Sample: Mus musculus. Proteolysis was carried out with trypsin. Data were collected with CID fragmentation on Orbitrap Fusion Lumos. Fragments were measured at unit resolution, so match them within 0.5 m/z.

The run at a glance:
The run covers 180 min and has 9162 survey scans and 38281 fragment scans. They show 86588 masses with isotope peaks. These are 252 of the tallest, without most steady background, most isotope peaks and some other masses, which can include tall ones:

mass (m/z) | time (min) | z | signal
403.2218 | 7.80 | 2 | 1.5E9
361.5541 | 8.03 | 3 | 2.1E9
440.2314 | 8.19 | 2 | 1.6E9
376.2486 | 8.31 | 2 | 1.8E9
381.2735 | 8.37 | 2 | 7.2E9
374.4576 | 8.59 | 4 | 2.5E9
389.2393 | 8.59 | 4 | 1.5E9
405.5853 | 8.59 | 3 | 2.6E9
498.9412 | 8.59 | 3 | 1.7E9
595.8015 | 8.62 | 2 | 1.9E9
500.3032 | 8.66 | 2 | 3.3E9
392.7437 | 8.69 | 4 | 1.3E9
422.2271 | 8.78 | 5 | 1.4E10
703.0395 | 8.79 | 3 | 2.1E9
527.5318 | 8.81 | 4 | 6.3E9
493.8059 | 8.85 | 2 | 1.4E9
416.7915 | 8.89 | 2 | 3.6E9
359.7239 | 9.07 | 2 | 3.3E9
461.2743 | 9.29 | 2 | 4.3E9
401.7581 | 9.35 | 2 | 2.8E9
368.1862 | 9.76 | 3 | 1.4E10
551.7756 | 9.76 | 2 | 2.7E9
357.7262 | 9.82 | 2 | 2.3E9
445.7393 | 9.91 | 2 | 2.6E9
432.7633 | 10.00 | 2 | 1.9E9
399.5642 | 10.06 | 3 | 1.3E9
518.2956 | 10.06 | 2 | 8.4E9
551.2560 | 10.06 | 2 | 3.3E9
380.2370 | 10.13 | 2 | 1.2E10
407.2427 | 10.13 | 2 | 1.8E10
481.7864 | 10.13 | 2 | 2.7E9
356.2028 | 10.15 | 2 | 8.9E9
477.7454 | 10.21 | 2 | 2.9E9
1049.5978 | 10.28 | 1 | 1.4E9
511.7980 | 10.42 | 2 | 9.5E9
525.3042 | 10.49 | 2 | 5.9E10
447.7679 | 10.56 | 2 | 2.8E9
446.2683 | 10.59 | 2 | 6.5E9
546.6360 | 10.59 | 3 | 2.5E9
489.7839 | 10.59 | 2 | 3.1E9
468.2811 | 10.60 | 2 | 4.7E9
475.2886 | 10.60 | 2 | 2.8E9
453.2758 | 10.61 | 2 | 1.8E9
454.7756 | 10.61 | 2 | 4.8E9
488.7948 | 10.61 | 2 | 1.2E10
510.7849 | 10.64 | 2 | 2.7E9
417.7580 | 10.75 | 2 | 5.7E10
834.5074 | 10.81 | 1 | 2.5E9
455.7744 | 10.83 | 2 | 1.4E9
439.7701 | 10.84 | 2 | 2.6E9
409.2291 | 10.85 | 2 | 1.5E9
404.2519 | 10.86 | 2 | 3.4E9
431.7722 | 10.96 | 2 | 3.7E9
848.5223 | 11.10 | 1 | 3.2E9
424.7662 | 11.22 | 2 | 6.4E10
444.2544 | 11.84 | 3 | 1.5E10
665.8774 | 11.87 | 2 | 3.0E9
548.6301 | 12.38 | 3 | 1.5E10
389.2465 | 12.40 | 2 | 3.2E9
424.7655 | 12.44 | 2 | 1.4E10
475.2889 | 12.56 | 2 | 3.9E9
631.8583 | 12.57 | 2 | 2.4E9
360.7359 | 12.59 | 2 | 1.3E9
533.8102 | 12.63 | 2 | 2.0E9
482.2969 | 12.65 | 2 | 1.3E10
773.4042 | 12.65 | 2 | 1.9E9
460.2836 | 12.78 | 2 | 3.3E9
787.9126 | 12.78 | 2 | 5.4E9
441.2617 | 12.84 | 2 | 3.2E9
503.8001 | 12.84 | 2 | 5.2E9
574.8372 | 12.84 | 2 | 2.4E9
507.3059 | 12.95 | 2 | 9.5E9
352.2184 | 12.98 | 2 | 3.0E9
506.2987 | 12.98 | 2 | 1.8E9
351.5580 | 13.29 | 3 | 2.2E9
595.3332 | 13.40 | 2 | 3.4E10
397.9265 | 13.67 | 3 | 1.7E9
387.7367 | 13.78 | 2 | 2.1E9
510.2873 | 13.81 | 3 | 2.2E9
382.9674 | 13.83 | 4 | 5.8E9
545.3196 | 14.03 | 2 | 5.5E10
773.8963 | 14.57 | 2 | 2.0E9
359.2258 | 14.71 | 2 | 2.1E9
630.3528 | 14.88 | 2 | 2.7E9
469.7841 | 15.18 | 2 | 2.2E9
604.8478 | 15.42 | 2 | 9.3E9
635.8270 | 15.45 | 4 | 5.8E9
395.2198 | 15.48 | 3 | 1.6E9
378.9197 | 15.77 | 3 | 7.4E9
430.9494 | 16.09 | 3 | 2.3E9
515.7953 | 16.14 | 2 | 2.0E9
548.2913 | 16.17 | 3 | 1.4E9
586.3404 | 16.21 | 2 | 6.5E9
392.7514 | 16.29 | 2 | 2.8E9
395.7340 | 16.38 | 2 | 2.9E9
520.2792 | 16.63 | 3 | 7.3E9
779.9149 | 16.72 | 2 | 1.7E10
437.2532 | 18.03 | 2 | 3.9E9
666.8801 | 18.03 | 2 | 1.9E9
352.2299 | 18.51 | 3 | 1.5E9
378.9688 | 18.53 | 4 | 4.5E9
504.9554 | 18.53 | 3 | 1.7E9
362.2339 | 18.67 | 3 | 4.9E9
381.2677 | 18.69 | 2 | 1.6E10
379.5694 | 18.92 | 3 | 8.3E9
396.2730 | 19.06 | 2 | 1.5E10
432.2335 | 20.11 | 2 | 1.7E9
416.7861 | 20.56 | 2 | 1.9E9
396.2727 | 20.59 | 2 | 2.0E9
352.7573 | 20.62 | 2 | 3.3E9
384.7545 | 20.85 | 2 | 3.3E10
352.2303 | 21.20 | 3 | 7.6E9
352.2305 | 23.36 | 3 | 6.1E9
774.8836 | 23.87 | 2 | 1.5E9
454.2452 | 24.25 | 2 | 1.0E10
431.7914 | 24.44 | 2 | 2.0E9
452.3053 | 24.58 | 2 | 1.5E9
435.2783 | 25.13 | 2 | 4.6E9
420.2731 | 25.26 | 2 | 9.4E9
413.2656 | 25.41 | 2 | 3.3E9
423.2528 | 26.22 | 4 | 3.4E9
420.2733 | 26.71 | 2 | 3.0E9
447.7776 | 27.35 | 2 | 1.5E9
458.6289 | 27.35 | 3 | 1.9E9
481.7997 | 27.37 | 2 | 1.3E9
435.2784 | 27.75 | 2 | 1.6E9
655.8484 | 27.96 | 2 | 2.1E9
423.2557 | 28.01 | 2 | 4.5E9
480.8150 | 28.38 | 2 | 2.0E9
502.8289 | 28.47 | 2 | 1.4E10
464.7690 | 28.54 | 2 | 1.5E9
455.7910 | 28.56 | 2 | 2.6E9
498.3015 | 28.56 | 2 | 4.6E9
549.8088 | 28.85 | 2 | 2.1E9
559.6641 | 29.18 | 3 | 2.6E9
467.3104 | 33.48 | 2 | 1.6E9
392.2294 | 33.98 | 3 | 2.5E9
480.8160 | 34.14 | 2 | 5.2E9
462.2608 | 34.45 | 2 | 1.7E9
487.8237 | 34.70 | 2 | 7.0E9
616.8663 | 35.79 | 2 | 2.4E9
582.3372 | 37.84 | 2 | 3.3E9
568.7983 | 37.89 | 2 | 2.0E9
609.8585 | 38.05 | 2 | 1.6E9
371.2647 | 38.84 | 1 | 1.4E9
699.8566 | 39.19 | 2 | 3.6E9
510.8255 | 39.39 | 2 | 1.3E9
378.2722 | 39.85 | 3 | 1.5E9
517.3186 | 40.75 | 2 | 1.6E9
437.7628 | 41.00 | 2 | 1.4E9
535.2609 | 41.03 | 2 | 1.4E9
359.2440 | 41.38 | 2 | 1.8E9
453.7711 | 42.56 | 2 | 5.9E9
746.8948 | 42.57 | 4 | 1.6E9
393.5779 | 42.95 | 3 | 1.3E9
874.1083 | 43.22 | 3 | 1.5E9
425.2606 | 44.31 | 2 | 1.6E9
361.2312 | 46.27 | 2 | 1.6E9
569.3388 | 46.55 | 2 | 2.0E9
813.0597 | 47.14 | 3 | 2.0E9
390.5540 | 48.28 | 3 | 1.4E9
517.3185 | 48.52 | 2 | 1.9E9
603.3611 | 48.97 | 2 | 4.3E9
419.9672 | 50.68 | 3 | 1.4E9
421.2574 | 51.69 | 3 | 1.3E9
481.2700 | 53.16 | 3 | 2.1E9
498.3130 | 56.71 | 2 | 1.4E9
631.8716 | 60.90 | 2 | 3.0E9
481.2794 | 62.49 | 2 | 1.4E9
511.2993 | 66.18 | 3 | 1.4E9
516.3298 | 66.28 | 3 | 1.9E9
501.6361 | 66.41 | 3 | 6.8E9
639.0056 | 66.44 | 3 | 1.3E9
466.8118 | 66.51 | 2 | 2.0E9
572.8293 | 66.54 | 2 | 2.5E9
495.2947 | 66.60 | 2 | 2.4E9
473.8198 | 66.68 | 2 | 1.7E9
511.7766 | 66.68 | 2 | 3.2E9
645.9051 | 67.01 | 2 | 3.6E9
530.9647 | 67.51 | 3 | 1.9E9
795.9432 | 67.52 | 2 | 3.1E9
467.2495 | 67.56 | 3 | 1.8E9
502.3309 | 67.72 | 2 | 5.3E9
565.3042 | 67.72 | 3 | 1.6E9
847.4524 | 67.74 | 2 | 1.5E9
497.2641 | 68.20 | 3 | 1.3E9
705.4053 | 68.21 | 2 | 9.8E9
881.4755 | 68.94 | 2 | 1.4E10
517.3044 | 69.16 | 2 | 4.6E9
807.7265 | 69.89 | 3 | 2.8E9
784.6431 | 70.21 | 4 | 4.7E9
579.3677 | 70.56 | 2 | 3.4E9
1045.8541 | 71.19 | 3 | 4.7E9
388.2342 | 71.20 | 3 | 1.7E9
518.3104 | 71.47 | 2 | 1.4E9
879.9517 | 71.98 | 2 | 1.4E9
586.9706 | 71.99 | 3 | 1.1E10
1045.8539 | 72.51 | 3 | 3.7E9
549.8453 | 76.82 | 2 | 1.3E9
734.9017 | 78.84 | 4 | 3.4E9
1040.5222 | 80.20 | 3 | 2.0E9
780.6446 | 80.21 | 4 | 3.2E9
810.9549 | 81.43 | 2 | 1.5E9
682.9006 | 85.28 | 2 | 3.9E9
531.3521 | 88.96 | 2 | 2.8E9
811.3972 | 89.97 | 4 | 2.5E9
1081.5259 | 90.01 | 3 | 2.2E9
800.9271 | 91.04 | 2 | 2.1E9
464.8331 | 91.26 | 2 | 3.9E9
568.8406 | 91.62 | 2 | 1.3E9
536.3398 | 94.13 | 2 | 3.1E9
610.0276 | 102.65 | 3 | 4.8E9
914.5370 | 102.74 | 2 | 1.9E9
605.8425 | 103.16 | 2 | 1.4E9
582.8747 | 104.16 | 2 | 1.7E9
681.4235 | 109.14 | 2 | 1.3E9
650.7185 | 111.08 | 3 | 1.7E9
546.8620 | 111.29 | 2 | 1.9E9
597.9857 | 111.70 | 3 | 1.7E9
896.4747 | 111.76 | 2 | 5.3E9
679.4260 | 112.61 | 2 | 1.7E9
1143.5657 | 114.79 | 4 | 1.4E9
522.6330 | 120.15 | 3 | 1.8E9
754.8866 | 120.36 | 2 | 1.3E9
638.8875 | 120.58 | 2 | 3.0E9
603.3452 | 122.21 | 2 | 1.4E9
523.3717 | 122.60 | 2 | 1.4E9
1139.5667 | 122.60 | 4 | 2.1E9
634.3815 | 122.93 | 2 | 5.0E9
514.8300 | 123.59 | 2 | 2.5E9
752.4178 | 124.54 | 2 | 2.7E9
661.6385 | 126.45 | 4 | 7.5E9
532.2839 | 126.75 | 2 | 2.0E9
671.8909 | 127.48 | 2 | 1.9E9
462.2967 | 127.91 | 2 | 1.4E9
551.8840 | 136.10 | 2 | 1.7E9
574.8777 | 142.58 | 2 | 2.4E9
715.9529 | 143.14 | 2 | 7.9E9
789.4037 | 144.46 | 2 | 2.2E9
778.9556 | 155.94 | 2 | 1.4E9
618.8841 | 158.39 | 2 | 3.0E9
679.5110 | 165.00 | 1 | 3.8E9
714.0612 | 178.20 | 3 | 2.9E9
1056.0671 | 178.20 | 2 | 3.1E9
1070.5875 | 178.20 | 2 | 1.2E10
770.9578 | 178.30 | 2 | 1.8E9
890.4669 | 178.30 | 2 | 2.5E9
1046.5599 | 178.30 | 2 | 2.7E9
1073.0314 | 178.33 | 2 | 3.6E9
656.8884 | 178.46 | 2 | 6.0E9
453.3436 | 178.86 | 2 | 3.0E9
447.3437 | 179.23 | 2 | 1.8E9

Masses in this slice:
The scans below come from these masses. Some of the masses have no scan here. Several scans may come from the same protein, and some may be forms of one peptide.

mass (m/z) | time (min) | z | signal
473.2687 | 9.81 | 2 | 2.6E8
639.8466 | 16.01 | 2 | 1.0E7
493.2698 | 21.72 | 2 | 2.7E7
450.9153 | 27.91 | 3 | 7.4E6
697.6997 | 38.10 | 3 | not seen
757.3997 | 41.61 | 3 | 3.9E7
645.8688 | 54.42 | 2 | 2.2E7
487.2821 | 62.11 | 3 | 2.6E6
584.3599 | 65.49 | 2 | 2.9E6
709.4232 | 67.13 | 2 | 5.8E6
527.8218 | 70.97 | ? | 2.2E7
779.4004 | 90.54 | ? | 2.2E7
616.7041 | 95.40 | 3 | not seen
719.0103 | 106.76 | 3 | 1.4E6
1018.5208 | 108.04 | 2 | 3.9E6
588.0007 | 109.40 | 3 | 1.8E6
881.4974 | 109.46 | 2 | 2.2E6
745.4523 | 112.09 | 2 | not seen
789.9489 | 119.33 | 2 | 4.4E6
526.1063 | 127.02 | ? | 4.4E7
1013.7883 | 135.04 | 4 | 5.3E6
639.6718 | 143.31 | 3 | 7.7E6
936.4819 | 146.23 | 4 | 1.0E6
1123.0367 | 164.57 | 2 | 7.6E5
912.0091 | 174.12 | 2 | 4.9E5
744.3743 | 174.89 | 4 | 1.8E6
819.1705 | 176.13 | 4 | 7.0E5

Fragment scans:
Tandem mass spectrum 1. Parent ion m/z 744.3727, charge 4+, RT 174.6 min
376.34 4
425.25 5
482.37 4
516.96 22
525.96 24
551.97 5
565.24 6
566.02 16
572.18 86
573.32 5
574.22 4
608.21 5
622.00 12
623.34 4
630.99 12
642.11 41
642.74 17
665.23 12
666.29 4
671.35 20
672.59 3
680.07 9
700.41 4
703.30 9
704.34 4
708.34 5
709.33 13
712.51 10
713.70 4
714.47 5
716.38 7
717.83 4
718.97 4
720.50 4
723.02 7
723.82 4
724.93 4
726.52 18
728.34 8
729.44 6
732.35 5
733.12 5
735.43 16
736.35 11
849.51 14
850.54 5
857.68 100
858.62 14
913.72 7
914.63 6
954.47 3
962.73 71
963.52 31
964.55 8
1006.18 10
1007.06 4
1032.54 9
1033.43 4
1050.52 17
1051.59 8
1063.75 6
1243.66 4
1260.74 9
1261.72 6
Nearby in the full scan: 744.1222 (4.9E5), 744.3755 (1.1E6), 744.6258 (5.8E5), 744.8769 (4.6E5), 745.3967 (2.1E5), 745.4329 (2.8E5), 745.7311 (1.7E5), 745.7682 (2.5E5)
Best candidate: [TMT6plex]-LDDYLNSPLPEEIDTNTHGDEK[TMT6plex] selected as M+1 - firm, 98%
Ions assigned: 857.68: y13(2+); 572.18: y13(3+); 962.73: y15(2+); 642.11: y15(3+); 525.96: b7(2+); 671.35: y16(3+); 1050.52: b7; 566.02: y8(2+) or y13-H2O(3+); 849.51: b5; 709.33: y17(3+); 630.99: b9(2+); 1006.18: y16(2+); 1032.54: b7-H2O; 1260.74: b9; 680.07: y10(2+); 1051.59: b7 13C; 1261.72: b9 13C; 850.54: b5 13C; 1243.66: b9-NH3; 376.34: y1; 623.34: y9(2+)

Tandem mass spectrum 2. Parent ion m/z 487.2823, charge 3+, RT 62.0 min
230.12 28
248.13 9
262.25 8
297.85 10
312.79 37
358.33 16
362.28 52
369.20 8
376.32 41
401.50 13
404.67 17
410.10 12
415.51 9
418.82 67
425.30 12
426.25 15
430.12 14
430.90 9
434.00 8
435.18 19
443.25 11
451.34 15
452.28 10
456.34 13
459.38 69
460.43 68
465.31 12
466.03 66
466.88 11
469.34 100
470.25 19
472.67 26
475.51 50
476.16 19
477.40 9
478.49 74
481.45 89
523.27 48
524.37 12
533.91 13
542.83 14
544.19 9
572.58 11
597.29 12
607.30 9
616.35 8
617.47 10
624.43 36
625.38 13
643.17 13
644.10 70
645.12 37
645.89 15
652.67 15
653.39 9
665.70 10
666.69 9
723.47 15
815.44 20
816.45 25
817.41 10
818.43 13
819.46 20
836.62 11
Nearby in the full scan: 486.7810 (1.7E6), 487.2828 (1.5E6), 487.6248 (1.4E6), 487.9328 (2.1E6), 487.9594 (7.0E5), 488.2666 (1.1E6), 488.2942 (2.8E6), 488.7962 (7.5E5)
Best candidate: [TMT6plex]-HINELTM[Oxidation]K[TMT6plex] - good, 95%
Ions assigned: 469.34: b6(2+); 481.45: parent-H2O(3+); 418.82: b5(2+); 362.28: b4(2+); 523.27: y2; 376.32: y1; 312.79: y3(2+); 624.43: y3; 358.33: y1-H2O; 723.47: b4; 542.83: b7(2+); 625.38: y3 13C; 524.37: y2 13C; 836.62: b5; 297.85: b3(2+); 369.20: y4(2+); 434.00: y5(2+)

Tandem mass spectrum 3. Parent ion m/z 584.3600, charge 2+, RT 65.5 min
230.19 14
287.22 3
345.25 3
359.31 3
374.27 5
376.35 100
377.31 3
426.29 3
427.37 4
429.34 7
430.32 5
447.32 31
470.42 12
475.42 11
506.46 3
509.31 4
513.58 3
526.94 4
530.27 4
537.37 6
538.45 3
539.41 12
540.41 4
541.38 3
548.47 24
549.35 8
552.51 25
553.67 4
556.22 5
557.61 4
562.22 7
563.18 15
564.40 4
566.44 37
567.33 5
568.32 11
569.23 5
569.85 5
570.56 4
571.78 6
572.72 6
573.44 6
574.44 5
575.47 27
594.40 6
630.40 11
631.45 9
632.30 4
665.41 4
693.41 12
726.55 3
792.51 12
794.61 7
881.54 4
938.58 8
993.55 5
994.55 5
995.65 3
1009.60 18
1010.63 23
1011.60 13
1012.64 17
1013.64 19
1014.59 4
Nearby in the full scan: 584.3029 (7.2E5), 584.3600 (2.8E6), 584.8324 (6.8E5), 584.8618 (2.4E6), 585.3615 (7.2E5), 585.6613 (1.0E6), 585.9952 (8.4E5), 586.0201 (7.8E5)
Best candidate: [TMT6plex]-GSYGVVK[TMT6plex] - good, 85%
Ions assigned: 376.35: y1; 575.47: parent-H2O(2+); 693.41: b5; 792.51: b6; 475.42: y2; 631.45: y4; 794.61: y5; 594.40: b4; 537.37: b3; 374.27: b2; 574.44: y3; 632.30: y4 13C; 509.31: a3; 665.41: a5; 881.54: y6; 287.22: b1; 377.31: y1 13C; 359.31: y1-NH3

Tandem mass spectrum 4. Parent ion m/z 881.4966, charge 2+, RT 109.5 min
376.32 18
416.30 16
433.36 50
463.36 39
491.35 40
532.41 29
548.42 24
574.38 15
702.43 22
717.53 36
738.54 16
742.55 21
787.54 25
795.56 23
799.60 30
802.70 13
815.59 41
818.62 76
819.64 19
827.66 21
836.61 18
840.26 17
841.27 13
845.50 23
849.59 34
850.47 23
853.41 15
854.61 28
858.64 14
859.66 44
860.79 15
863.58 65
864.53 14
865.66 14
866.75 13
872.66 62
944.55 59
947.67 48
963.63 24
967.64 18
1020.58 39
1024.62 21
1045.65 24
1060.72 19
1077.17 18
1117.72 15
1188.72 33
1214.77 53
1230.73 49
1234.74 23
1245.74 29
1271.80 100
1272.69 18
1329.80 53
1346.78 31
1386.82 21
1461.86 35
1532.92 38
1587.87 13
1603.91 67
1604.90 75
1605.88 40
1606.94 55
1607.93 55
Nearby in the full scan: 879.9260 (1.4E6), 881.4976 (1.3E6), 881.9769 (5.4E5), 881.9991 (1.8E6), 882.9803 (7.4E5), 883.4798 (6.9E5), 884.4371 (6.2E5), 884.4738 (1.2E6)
Best candidate: [TMT6plex]-AW[Trp->Kynurenin]GPGLETGQVGK[TMT6plex] - good, 90%
Ions assigned: 1271.80: y11; 818.62: y6; 872.66: parent-H2O(2+); 944.55: b7; 1214.77: y10; 1329.80: b11; 433.36: y2; 1230.73: b10; 947.67: y7; 815.59: b6; 491.35: b2; 463.36: a2; 717.53: y5; 1461.86: y12; 532.41: y3; 787.54: a6; 548.42: b3; 1045.65: b8; 702.43: b5; 1386.82: b12; 1060.72: y8; 819.64: y6 13C; 1272.69: y11 13C; 376.32: y1; 416.30: y2-NH3; 1117.72: y9

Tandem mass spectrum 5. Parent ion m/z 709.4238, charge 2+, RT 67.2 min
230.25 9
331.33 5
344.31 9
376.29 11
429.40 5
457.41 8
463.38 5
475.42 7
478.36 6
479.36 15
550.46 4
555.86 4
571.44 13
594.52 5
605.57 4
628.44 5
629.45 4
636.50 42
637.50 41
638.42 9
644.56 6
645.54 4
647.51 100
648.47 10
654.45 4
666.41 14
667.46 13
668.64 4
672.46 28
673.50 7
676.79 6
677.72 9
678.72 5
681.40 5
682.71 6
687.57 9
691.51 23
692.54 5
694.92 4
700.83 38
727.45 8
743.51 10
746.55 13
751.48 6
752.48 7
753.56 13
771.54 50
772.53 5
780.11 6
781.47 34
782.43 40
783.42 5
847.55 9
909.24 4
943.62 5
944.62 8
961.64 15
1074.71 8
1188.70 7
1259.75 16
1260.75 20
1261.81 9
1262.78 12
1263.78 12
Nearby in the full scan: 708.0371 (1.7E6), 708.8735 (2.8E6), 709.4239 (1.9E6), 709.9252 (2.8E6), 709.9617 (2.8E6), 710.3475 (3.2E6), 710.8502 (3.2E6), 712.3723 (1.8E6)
Best candidate: [TMT6plex]-NLNTVPSSK[TMT6plex] - firm, 99%
Ions assigned: 647.51: y4; 771.54: b5; 700.83: parent-H2O(2+); 672.46: b4; 961.64: y7; 571.44: b3; 746.55: y5; 753.56: b5-H2O; 376.29: y1; 648.47: y4 13C; 743.51: a5; 344.31: b1; 847.55: y6; 457.41: b2; 944.62: y7-NH3; 1074.71: y8; 673.50: b4 13C; 644.56: a4; 772.53: b5 13C; 463.38: y2; 429.40: a2; 943.62: y7-H2O; 550.46: y3; 654.45: b4-H2O

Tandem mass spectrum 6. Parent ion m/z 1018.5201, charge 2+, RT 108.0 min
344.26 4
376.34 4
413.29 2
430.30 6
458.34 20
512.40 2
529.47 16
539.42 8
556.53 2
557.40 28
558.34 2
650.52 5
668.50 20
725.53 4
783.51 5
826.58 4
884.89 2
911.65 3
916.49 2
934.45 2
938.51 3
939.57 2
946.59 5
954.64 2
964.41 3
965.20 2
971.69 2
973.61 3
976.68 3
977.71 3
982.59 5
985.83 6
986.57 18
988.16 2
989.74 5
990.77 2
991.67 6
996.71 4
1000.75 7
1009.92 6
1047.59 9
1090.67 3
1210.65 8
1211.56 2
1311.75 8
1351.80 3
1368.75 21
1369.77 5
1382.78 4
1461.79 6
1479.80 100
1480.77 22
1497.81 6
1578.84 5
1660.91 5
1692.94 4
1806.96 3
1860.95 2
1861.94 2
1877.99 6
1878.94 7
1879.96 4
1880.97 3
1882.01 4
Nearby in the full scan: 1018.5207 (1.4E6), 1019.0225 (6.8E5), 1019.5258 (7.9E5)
Best candidate: [TMT6plex]-NNVPATYTYDEYK[TMT6plex] - firm, 99%
Ions assigned: 1479.80: y10; 557.40: b3; 1368.75: b10; 668.50: y3; 458.34: b2; 529.47: a3; 1047.59: y6; 1210.65: y7; 1311.75: y8; 430.30: a2; 1497.81: b11; 1461.79: y10-H2O; 783.51: y4; 1578.84: y11; 946.59: y5; 1369.77: b10 13C; 989.74: b7; 650.52: y3-H2O; 1660.91: b12; 725.53: b5; 826.58: b6; 376.34: y1; 1692.94: y12; 344.26: b1; 1382.78: y9; 1090.67: b8; 1351.80: b10-NH3; 971.69: b7-H2O; 1211.56: y7 13C; 990.77: b7 13C; 558.34: b3 13C

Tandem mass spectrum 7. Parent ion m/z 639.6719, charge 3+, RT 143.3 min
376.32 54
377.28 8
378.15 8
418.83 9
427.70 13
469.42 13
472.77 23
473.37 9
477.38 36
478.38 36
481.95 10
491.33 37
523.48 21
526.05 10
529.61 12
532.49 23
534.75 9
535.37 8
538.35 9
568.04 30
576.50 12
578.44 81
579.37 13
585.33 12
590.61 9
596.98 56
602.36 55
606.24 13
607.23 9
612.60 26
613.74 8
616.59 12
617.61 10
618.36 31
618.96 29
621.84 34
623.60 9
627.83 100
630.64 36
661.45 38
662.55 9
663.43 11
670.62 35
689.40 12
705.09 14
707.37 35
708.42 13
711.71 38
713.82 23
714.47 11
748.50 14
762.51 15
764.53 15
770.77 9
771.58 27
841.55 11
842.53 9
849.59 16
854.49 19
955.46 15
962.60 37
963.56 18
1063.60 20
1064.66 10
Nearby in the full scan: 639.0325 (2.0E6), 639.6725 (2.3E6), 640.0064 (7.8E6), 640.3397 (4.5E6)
Best candidate: [TMT6plex]-NIGFSTLTM[Oxidation]ESDK[TMT6plex] - firm, 99%
Ions assigned: 578.44: y3; 596.98: b9-H2O(2+); 376.32: y1; 661.45: b4; 962.60: b7; 491.33: y2; 478.38: y6(2+); 707.37: y4; 670.62: b10(2+); 771.58: b12(2+); 713.82: b11(2+); 532.49: b8(2+); 523.48: b8-H2O(2+); 1063.60: b8; 854.49: y5; 963.56: b7 13C; 849.59: b6; 762.51: b12-H2O(2+); 955.46: y6; 705.09: b11-H2O(2+); 748.50: b5; 708.42: y4 13C; 579.37: y3 13C; 585.33: y8(2+); 689.40: y4-H2O; 1064.66: b8 13C; 481.95: b7(2+); 534.75: y7(2+); 662.55: b4 13C; 377.28: y1 13C

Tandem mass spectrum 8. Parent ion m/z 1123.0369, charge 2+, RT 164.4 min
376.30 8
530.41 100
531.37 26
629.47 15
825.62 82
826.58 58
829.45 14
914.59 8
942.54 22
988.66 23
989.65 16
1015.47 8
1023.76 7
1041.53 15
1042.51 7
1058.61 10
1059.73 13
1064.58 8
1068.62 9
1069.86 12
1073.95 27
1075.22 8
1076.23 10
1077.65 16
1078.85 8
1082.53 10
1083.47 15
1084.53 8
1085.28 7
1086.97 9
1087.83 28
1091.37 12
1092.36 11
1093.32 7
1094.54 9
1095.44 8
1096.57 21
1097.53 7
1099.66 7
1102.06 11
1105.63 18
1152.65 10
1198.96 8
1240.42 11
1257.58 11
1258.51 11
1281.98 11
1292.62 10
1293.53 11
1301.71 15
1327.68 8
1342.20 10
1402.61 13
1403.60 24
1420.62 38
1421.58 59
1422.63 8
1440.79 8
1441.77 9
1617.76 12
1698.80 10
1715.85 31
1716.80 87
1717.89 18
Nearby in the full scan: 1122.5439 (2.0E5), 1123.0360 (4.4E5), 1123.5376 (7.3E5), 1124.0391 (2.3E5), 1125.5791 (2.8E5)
Best candidate: EAGDGVFEC[Carbamidomethyl]EYYPVVPGK[TMT6plex] - firm, 99%
Ions assigned: 530.41: y3; 1716.80: y12; 825.62: y6; 1420.62: b12; 1715.85: b15; 531.37: y3 13C; 988.66: y7; 1717.89: y12 13C; 989.65: y7 13C; 629.47: y4; 1402.61: b12-H2O; 1257.58: b11; 1698.80: y12-H2O or b15-NH3; 1058.61: y17(2+); 1094.54: b10; 376.30: y1; 1440.79: y10

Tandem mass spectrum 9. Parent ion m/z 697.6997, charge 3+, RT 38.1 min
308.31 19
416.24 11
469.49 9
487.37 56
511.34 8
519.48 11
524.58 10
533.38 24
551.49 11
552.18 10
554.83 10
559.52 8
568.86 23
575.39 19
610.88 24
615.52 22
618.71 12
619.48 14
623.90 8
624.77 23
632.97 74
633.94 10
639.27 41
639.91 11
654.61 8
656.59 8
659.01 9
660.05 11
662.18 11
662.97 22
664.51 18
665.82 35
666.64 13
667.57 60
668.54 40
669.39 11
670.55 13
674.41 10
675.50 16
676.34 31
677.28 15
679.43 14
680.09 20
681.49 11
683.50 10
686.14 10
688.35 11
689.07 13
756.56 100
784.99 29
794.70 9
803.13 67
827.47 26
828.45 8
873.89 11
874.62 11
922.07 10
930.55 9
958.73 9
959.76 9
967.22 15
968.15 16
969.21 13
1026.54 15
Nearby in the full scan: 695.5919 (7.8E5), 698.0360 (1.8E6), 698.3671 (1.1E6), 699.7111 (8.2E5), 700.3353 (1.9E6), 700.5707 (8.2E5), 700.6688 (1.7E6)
Best candidate: [TMT6plex]-LREHGNEAQAGPDAALGR - firm, 99%
Ions assigned: 756.56: y8; 632.97: b9(2+); 803.13: b13(2+); 487.37: y5; 827.47: y9; 533.38: b7(2+); 568.86: b8(2+); 1026.54: y11; 416.24: y4; 873.89: b15(2+); 930.55: b16(2+); 828.45: y9 13C

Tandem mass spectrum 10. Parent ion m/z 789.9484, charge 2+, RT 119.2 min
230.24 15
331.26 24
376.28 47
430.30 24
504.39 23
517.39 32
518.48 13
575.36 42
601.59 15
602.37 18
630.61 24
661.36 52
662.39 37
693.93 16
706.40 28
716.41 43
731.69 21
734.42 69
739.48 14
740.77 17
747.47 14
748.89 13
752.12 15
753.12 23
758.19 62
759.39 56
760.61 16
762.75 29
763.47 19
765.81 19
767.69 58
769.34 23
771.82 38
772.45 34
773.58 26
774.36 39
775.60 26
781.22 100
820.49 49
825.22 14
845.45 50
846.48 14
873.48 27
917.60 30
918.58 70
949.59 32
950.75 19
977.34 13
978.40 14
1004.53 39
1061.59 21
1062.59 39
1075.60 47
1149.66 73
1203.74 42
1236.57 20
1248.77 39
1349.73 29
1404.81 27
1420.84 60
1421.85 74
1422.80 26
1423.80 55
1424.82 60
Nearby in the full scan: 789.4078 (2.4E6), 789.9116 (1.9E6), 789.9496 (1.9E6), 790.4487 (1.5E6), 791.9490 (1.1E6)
Best candidate: [TMT6plex]-TVSLENMAQK[TMT6plex] - firm, 99%
Ions assigned: 781.22: parent-H2O(2+); 1149.66: y8; 820.49: y5; 1075.60: b8; 376.28: y1; 1203.74: b9; 575.36: y3; 1248.77: y9; 1004.53: b7; 1062.59: y7; 517.39: b3; 949.59: y6; 706.40: y4; 873.48: b6; 430.30: b2; 331.26: b1; 630.61: b4; 504.39: y2; 950.75: y6 13C; 602.37: a4; 518.48: b3 13C

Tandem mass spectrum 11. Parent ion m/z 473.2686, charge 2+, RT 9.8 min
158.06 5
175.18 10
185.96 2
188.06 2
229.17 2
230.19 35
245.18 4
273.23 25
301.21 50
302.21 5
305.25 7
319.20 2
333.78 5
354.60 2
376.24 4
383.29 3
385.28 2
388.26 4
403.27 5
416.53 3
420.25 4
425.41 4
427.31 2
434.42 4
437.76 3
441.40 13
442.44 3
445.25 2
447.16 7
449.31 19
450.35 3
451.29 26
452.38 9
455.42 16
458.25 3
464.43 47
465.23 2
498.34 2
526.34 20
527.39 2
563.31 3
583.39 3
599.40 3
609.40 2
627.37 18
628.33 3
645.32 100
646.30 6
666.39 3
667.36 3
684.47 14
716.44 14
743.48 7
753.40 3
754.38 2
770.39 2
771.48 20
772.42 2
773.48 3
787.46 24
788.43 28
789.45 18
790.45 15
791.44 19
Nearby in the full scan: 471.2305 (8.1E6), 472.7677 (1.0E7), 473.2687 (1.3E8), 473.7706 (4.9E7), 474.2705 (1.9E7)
Best candidate: [TMT6plex]-APQTGSR - good, 95%
Ions assigned: 645.32: y6; 301.21: b1; 464.43: parent-H2O(2+); 273.23: a1; 771.48: b6; 526.34: b3; 627.37: b4; 684.47: b5; 175.18: y1; 743.48: a6; 646.30: y6 13C; 403.27: y4-NH3; 420.25: y4; 245.18: y2-NH3; 753.40: b6-H2O; 666.39: b5-H2O; 599.40: a4; 319.20: y3; 498.34: a3; 772.42: b6 13C; 609.40: b4-H2O; 527.39: b3 13C

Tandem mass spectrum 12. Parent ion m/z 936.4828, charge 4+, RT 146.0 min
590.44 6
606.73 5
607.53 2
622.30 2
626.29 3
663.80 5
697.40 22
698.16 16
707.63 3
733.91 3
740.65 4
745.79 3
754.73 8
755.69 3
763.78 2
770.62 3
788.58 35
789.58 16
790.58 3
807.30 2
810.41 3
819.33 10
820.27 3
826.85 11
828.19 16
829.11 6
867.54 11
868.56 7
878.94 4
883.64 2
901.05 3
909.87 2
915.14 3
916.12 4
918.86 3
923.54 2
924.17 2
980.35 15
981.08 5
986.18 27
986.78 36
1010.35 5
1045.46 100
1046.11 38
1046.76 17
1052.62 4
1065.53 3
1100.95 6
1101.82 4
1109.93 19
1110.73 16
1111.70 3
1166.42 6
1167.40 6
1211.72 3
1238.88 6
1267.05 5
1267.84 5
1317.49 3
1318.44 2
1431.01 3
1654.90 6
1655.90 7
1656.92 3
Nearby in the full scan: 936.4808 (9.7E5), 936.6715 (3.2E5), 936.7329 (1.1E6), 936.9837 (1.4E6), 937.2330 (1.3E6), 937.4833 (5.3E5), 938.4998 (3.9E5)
Best candidate: [TMT6plex]-TASTPTPPQTGGSLEPQPN[Deamidated]GESPQVAVIIRPDDR - tentative, 45% or [TMT6plex]-TASTPTPPQTGGSLEPQPNGESPQ[Deamidated]VAVIIRPDDR - speculative, 35%
Same sequence; the site is what is uncertain.
Ions assigned (best match): 1045.46: y19(2+); 788.58: b6; 986.18: y28(3+); 697.40: y19(3+); 1109.93: y20(2+); 1046.76: b19(2+); 828.19: b15(2+); 789.58: b6 13C; 826.85: y15(2+); 867.54: b7-H2O or y7-NH3; 1655.90: b15 13C; 1166.42: y21(2+); 590.44: b4; 1654.90: b15; 1211.72: b10; 770.62: b6-H2O; 1317.49: y25(2+)

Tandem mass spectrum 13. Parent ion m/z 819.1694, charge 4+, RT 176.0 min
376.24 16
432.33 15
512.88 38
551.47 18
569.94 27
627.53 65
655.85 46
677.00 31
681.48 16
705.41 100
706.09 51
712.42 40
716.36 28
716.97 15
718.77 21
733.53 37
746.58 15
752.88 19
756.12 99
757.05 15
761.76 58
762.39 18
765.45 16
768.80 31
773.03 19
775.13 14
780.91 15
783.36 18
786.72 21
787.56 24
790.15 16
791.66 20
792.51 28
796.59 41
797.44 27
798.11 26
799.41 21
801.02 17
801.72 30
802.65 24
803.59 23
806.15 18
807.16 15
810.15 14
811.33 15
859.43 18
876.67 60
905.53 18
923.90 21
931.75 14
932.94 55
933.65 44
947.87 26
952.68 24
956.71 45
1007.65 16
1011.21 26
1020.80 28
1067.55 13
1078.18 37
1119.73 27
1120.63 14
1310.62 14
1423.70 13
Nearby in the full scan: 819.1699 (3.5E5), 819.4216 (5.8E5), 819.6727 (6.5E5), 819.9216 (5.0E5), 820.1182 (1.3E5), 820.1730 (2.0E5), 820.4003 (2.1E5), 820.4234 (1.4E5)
Best candidate: [TMT6plex]-TTPTGW[Dioxidation]TLDQC[Carbamidomethyl]IQTGVDNPGHPFIK[TMT6plex] - fair, 80%
Ions assigned: 705.41: y11(2+); 756.12: y12(2+); 627.53: y9(2+); 876.67: y14(2+); 932.94: b14(2+); 956.71: y15(2+); 512.88: y7(2+); 733.53: y4; 1078.18: y17(2+); 677.00: y10(2+); 1020.80: y16(2+); 716.36: y4-NH3; 569.94: y8(2+); 1119.73: b8; 1011.21: b16(2+); 952.68: b15-H2O(2+); 923.90: b14-H2O(2+); 905.53: b6; 376.24: y1; 1007.65: y7-NH3; 432.33: b2; 1120.63: b8 13C; 1310.62: b22-H2O(2+)

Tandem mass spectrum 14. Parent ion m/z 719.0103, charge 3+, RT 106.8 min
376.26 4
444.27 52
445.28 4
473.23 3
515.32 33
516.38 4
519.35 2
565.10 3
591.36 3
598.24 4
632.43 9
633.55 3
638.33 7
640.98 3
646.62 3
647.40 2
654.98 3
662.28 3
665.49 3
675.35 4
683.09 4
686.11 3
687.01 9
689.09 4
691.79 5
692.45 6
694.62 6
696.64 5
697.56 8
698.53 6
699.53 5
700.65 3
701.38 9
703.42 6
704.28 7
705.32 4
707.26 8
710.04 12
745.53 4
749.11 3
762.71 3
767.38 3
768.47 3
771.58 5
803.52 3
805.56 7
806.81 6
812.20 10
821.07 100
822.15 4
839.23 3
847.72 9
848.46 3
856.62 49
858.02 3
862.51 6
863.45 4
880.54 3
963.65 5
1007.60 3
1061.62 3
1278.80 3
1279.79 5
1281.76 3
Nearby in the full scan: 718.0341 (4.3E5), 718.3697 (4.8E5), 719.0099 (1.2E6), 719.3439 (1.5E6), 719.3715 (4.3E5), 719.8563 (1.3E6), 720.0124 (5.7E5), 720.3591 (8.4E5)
Best candidate: [TMT6plex]-VLQEYTSDDM[Oxidation]NVAPGDR - good, 90%
Ions assigned: 821.07: b12(2+); 444.27: y4; 856.62: b13(2+); 515.32: y5; 812.20: b12-H2O(2+); 847.72: b13-H2O(2+); 862.51: b5; 963.65: b6; 445.28: y4 13C; 516.38: y5 13C; 863.45: b5 13C

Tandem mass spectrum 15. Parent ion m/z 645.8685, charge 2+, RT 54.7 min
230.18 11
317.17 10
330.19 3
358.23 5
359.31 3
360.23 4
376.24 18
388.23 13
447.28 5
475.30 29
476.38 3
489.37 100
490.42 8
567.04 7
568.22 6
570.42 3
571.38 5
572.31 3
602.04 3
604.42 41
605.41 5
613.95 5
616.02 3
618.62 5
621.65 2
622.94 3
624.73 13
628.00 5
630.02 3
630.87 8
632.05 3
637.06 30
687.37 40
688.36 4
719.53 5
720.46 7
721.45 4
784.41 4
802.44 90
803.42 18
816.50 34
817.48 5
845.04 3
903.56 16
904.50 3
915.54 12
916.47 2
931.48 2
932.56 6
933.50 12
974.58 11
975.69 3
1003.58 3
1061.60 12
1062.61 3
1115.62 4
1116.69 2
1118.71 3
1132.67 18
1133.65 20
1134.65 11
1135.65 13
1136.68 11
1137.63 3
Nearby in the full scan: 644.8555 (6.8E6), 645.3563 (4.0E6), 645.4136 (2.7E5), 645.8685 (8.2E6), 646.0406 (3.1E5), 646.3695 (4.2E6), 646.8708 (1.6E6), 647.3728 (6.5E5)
Best candidate: [TMT6plex]-SASPDDIK[TMT6plex] - firm, 99%
Ions assigned: 489.37: y2; 802.44: b6; 604.42: y3; 687.37: b5; 816.50: y5; 637.06: parent-H2O(2+); 475.30: b3; 803.42: b6 13C; 376.24: y1; 903.56: y6; 388.23: b2; 915.54: b7; 974.58: y7; 317.17: b1; 490.42: y2 13C; 719.53: y4; 605.41: y3 13C; 358.23: y1-H2O; 817.48: y5 13C; 447.28: a3; 784.41: b6-H2O; 688.36: b5 13C; 476.38: b3 13C; 975.69: y7 13C; 572.31: b4; 904.50: y6 13C; 916.47: b7 13C

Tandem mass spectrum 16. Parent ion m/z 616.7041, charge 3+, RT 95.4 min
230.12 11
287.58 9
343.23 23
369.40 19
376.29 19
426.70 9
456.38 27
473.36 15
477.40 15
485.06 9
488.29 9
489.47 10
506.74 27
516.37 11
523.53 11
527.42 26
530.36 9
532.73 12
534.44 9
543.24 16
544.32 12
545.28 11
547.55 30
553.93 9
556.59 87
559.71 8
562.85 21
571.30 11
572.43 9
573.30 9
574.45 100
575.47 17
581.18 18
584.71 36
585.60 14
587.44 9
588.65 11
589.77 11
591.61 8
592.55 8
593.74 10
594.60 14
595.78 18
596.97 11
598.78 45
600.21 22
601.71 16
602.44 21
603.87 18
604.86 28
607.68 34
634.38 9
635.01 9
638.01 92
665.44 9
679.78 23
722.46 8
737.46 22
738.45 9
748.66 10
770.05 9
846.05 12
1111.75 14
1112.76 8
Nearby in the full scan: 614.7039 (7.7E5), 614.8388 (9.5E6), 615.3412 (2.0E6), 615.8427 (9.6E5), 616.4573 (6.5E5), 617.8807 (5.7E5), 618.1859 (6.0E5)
Best candidate: [TMT6plex]-RVEPTVTVYPTK[TMT6plex] - firm, 98%
Ions assigned: 574.45: y3; 638.01: b9(2+); 556.59: b8(2+); 456.38: b6(2+); 506.74: b7(2+); 737.46: y4; 369.40: y4(2+); 376.29: y1; 575.47: y3 13C; 477.40: y2; 1111.75: b8; 738.45: y4 13C; 1112.76: b8 13C

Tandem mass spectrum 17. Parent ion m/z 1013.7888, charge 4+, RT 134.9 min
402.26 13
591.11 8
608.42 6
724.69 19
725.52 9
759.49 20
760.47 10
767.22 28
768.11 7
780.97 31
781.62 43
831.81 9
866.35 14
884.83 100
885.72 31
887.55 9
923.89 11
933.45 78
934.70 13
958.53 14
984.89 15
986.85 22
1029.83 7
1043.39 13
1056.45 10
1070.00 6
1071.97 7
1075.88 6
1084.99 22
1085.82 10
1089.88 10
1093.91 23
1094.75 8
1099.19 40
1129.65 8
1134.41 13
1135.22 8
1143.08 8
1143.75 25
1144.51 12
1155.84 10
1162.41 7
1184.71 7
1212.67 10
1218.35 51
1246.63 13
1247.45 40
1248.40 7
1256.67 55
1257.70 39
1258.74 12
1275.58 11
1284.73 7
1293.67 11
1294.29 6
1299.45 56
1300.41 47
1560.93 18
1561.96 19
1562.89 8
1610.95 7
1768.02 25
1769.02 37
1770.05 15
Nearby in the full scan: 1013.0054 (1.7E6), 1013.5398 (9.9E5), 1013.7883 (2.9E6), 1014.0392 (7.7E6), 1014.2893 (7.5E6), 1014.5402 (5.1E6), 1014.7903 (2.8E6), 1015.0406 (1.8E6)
Best candidate: [TMT6plex]-GDQGLRGPP[Oxidation]GP[Oxidation]PGLP[Oxidation]GPSGITVPGK[TMT6plex]P[Oxidation]GAQGAPGP[Oxidation]P[Oxidation]GFR - speculative, 10% or [TMT6plex]-GDQGLRGP[Oxidation]PGP[Oxidation]PGLP[Oxidation]GPSGITVPGK[TMT6plex]P[Oxidation]GAQGAP[Oxidation]GPP[Oxidation]GFR - speculative, 10% or [TMT6plex]-GDQGLRGP[Oxidation]PGPP[Oxidation]GLP[Oxidation]GPSGITVPGK[TMT6plex]P[Oxidation]GAQGAPGP[Oxidation]P[Oxidation]GFR - speculative, 5% or [TMT6plex]-GDQGLRGP[Oxidation]P[Oxidation]GPPGLP[Oxidation]GPSGITVPGK[TMT6plex]P[Oxidation]GAQGAPGP[Oxidation]P[Oxidation]GFR - speculative, 5%
Same sequence; the site is what is uncertain.
Ions assigned (best match): 884.83: y16(2+); 1256.67: y13; 1257.70: y13 13C; 780.97: b14(2+); 1768.02: y16; 1093.91: b21(2+); 986.85: b19(2+); 759.49: y7; 724.69: b13(2+); 1560.93: b14; 984.89: y18(2+); 866.35: b16(2+); 402.26: b2; 1246.63: y24(2+); 1134.41: b22-H2O(2+); 1043.39: b20(2+); 1293.67: b11; 760.47: y7 13C; 831.81: y24(3+); 887.55: y9; 1143.08: b22(2+); 591.11: b10(2+); 1294.29: y25-H2O(2+); 1070.00: y20(2+)

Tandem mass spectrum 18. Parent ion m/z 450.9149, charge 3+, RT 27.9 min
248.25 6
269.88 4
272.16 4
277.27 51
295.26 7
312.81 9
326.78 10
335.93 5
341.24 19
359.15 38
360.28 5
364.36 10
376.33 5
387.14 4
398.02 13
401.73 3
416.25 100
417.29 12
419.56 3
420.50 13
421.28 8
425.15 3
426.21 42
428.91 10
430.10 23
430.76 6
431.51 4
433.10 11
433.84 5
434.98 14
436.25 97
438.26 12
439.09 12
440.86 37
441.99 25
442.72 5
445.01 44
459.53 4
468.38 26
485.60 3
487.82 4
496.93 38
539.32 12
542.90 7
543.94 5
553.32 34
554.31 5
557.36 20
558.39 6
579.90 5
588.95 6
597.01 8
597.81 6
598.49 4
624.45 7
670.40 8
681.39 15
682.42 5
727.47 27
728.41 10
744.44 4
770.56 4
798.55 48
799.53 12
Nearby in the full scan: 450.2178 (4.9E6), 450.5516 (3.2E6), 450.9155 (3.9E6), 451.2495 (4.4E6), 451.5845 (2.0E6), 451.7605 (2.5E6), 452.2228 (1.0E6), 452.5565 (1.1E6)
Best candidate: [TMT6plex]-EPTLGAHGPSR - firm, 99%
Ions assigned: 416.25: y4; 277.27: y5(2+); 798.55: b6; 445.01: parent-H2O(3+); 496.93: y10(2+) or b8(2+); 359.15: y3 or b1; 553.32: y5; 727.47: b5; 468.38: b7(2+); 557.36: b3; 341.24: y7(2+) or y3-H2O; 681.39: y7; 398.02: y8(2+); 799.53: b6 13C; 438.26: b2-H2O; 539.32: b3-H2O; 417.29: y4 13C; 728.41: b5 13C; 364.36: b5(2+); 312.81: y6(2+); 670.40: b4; 624.45: y6; 588.95: b10(2+); 558.39: b3 13C; 554.31: y5 13C; 682.42: y7 13C

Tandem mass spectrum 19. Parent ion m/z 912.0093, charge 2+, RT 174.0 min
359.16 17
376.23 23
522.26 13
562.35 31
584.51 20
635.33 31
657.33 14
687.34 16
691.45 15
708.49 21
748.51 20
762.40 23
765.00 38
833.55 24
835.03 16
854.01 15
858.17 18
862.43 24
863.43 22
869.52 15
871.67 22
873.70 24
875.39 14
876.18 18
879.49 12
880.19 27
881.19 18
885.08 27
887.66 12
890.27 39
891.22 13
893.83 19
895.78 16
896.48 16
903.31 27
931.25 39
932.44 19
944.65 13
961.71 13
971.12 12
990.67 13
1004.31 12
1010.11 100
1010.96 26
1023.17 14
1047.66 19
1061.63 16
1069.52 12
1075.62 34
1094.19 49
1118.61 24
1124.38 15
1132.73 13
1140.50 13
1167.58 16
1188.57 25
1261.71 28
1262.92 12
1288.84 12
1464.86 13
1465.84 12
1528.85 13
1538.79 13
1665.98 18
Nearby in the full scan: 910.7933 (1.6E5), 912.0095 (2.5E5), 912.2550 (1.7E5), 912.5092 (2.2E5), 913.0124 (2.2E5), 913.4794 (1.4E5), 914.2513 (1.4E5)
Best candidate: [TMT6plex]-EYLLNQAAEWK[TMT6plex] - firm, 99%
Ions assigned: 1075.62: y7; 635.33: b3; 562.35: y2; 1261.71: b9; 1188.57: y8; 833.55: y5; 862.43: b5; 762.40: y4; 376.23: y1; 748.51: b4; 359.16: b1; 1061.63: b7; 691.45: y3; 1132.73: b8; 522.26: b2; 990.67: b6; 1464.86: y10; 1465.84: y10 13C

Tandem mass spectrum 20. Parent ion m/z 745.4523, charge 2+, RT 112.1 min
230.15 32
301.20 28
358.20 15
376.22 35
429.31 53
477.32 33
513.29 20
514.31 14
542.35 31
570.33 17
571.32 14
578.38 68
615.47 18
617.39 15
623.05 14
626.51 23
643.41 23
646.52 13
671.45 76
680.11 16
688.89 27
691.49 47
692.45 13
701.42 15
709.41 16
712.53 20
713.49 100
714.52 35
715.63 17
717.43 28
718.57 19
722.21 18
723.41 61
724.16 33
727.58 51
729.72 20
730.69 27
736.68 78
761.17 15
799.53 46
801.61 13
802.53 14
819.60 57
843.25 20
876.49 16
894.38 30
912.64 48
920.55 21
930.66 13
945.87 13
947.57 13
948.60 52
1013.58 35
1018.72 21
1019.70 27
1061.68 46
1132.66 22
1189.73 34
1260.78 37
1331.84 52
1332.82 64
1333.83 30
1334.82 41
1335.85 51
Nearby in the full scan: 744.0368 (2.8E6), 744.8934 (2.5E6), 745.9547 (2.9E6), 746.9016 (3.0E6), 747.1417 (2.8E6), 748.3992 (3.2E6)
Best candidate: [TMT6plex]-AQLEQLTTK[TMT6plex] - firm, 99%
Ions assigned: 736.68: parent-H2O(2+); 671.45: b4; 578.38: y3; 819.60: y5; 429.31: b2; 948.60: y6; 912.64: b6; 691.49: y4; 1061.68: y7; 799.53: b5; 376.22: y1; 1013.58: b7; 1189.73: y8; 477.32: y2; 542.35: b3; 301.20: b1; 643.41: a4; 358.20: y1-H2O; 802.53: y5-NH3; 801.61: y5-H2O; 692.45: y4 13C; 930.66: y6-H2O

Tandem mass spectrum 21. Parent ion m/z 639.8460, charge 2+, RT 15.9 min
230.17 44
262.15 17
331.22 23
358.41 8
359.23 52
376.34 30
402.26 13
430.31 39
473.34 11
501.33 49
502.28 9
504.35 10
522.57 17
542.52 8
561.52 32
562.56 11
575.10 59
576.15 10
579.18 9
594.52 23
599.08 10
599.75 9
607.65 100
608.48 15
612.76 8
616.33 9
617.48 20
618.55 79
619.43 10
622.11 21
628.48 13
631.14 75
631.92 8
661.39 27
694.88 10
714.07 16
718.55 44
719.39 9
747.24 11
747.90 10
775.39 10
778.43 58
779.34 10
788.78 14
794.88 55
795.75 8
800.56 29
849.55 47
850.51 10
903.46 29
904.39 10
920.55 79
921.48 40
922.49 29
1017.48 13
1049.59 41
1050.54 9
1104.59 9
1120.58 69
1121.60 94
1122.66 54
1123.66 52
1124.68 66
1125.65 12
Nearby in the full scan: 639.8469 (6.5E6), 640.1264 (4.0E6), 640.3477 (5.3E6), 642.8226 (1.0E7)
Best candidate: [TMT6plex]-EAAC[Carbamidomethyl]GGQK[TMT6plex] - firm, 99%
Ions assigned: 920.55: y7; 618.55: y4; 631.14: parent-H2O(2+); 778.43: y5; 359.23: b1; 501.33: b3; 849.55: y6; 921.48: y7 13C; 430.31: b2; 561.52: y3; 376.34: y1; 903.46: b7; 661.39: b4; 331.22: a1; 402.26: a2; 473.34: a3; 562.56: y3 13C; 850.51: y6 13C; 775.39: b6; 619.43: y4 13C; 504.35: y2; 904.39: b7 13C; 779.34: y5 13C; 502.28: b3 13C; 358.41: y1-H2O

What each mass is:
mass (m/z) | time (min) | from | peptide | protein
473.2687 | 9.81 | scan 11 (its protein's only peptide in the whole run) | [TMT6plex]-APQTGSR | Wfs1 (rests on one peptide)
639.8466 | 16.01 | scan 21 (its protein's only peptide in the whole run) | [TMT6plex]-EAAC[Carbamidomethyl]GGQK[TMT6plex] | Senp7 (rests on one peptide)
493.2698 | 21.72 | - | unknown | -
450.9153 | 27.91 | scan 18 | [TMT6plex]-EPTLGAHGPSR | Raver1
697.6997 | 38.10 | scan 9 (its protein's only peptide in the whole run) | [TMT6plex]-LREHGNEAQAGPDAALGR | Bpnt1 (rests on one peptide)
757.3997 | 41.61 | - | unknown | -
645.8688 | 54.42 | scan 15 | [TMT6plex]-SASPDDIK[TMT6plex] | Dnajb2
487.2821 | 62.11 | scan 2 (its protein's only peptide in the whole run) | [TMT6plex]-HINELTM[Oxidation]K[TMT6plex] | Tbc1d17 (rests on one peptide)
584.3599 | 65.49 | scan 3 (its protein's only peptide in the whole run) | [TMT6plex]-GSYGVVK[TMT6plex] | Camkk2 (rests on one peptide)
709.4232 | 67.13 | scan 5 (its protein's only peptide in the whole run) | [TMT6plex]-NLNTVPSSK[TMT6plex] | Cachd1 (rests on one peptide)
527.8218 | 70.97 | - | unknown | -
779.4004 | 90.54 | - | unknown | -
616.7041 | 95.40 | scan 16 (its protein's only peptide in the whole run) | [TMT6plex]-RVEPTVTVYPTK[TMT6plex] | H2-Eb1 (or a close relative) (rests on one peptide)
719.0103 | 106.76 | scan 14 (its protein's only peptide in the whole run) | [TMT6plex]-VLQEYTSDDM[Oxidation]NVAPGDR | Arfgef2 (rests on one peptide)
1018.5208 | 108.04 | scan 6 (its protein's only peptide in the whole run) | [TMT6plex]-NNVPATYTYDEYK[TMT6plex] | Col8a2 (rests on one peptide)
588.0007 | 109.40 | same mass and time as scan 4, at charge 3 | [TMT6plex]-AW[Trp->Kynurenin]GPGLETGQVGK[TMT6plex] | Flnc
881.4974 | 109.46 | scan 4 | [TMT6plex]-AW[Trp->Kynurenin]GPGLETGQVGK[TMT6plex] | Flnc
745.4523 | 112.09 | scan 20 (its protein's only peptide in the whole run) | [TMT6plex]-AQLEQLTTK[TMT6plex] | Rlbp1 (rests on one peptide)
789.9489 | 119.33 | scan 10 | [TMT6plex]-TVSLENMAQK[TMT6plex] | Dst
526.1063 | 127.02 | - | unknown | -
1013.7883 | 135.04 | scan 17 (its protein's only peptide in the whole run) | [TMT6plex]-GDQGLRGPP[Oxidation]GP[Oxidation]PGLP[Oxidation]GPSGITVPGK[TMT6plex]P[Oxidation]GAQGAPGP[Oxidation]P[Oxidation]GFR (only a guess) | Col8a2, if the peptide is right (rests on one peptide)
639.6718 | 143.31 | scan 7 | [TMT6plex]-NIGFSTLTM[Oxidation]ESDK[TMT6plex] | Cltc
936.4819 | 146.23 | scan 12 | [TMT6plex]-TASTPTPPQTGGSLEPQPN[Deamidated]GESPQVAVIIRPDDR (only a guess) | Eif4g1, if the peptide is right
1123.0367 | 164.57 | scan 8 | EAGDGVFEC[Carbamidomethyl]EYYPVVPGK[TMT6plex] | Flnc
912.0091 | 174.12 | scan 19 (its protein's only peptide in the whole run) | [TMT6plex]-EYLLNQAAEWK[TMT6plex] | Txlnb (rests on one peptide)
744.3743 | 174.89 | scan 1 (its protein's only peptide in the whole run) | [TMT6plex]-LDDYLNSPLPEEIDTNTHGDEK[TMT6plex] selected as M+1 | Clic5 (rests on one peptide)
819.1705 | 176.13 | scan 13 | [TMT6plex]-TTPTGW[Dioxidation]TLDQC[Carbamidomethyl]IQTGVDNPGHPFIK[TMT6plex] (uncertain) | Ckmt1, if the peptide is right

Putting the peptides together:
- Scans 4 and 8: 2 peptides of Filamin-C (Flnc, Q8VHX6). These scans cover residues 528-545 and 577-589 of its 2726 residues.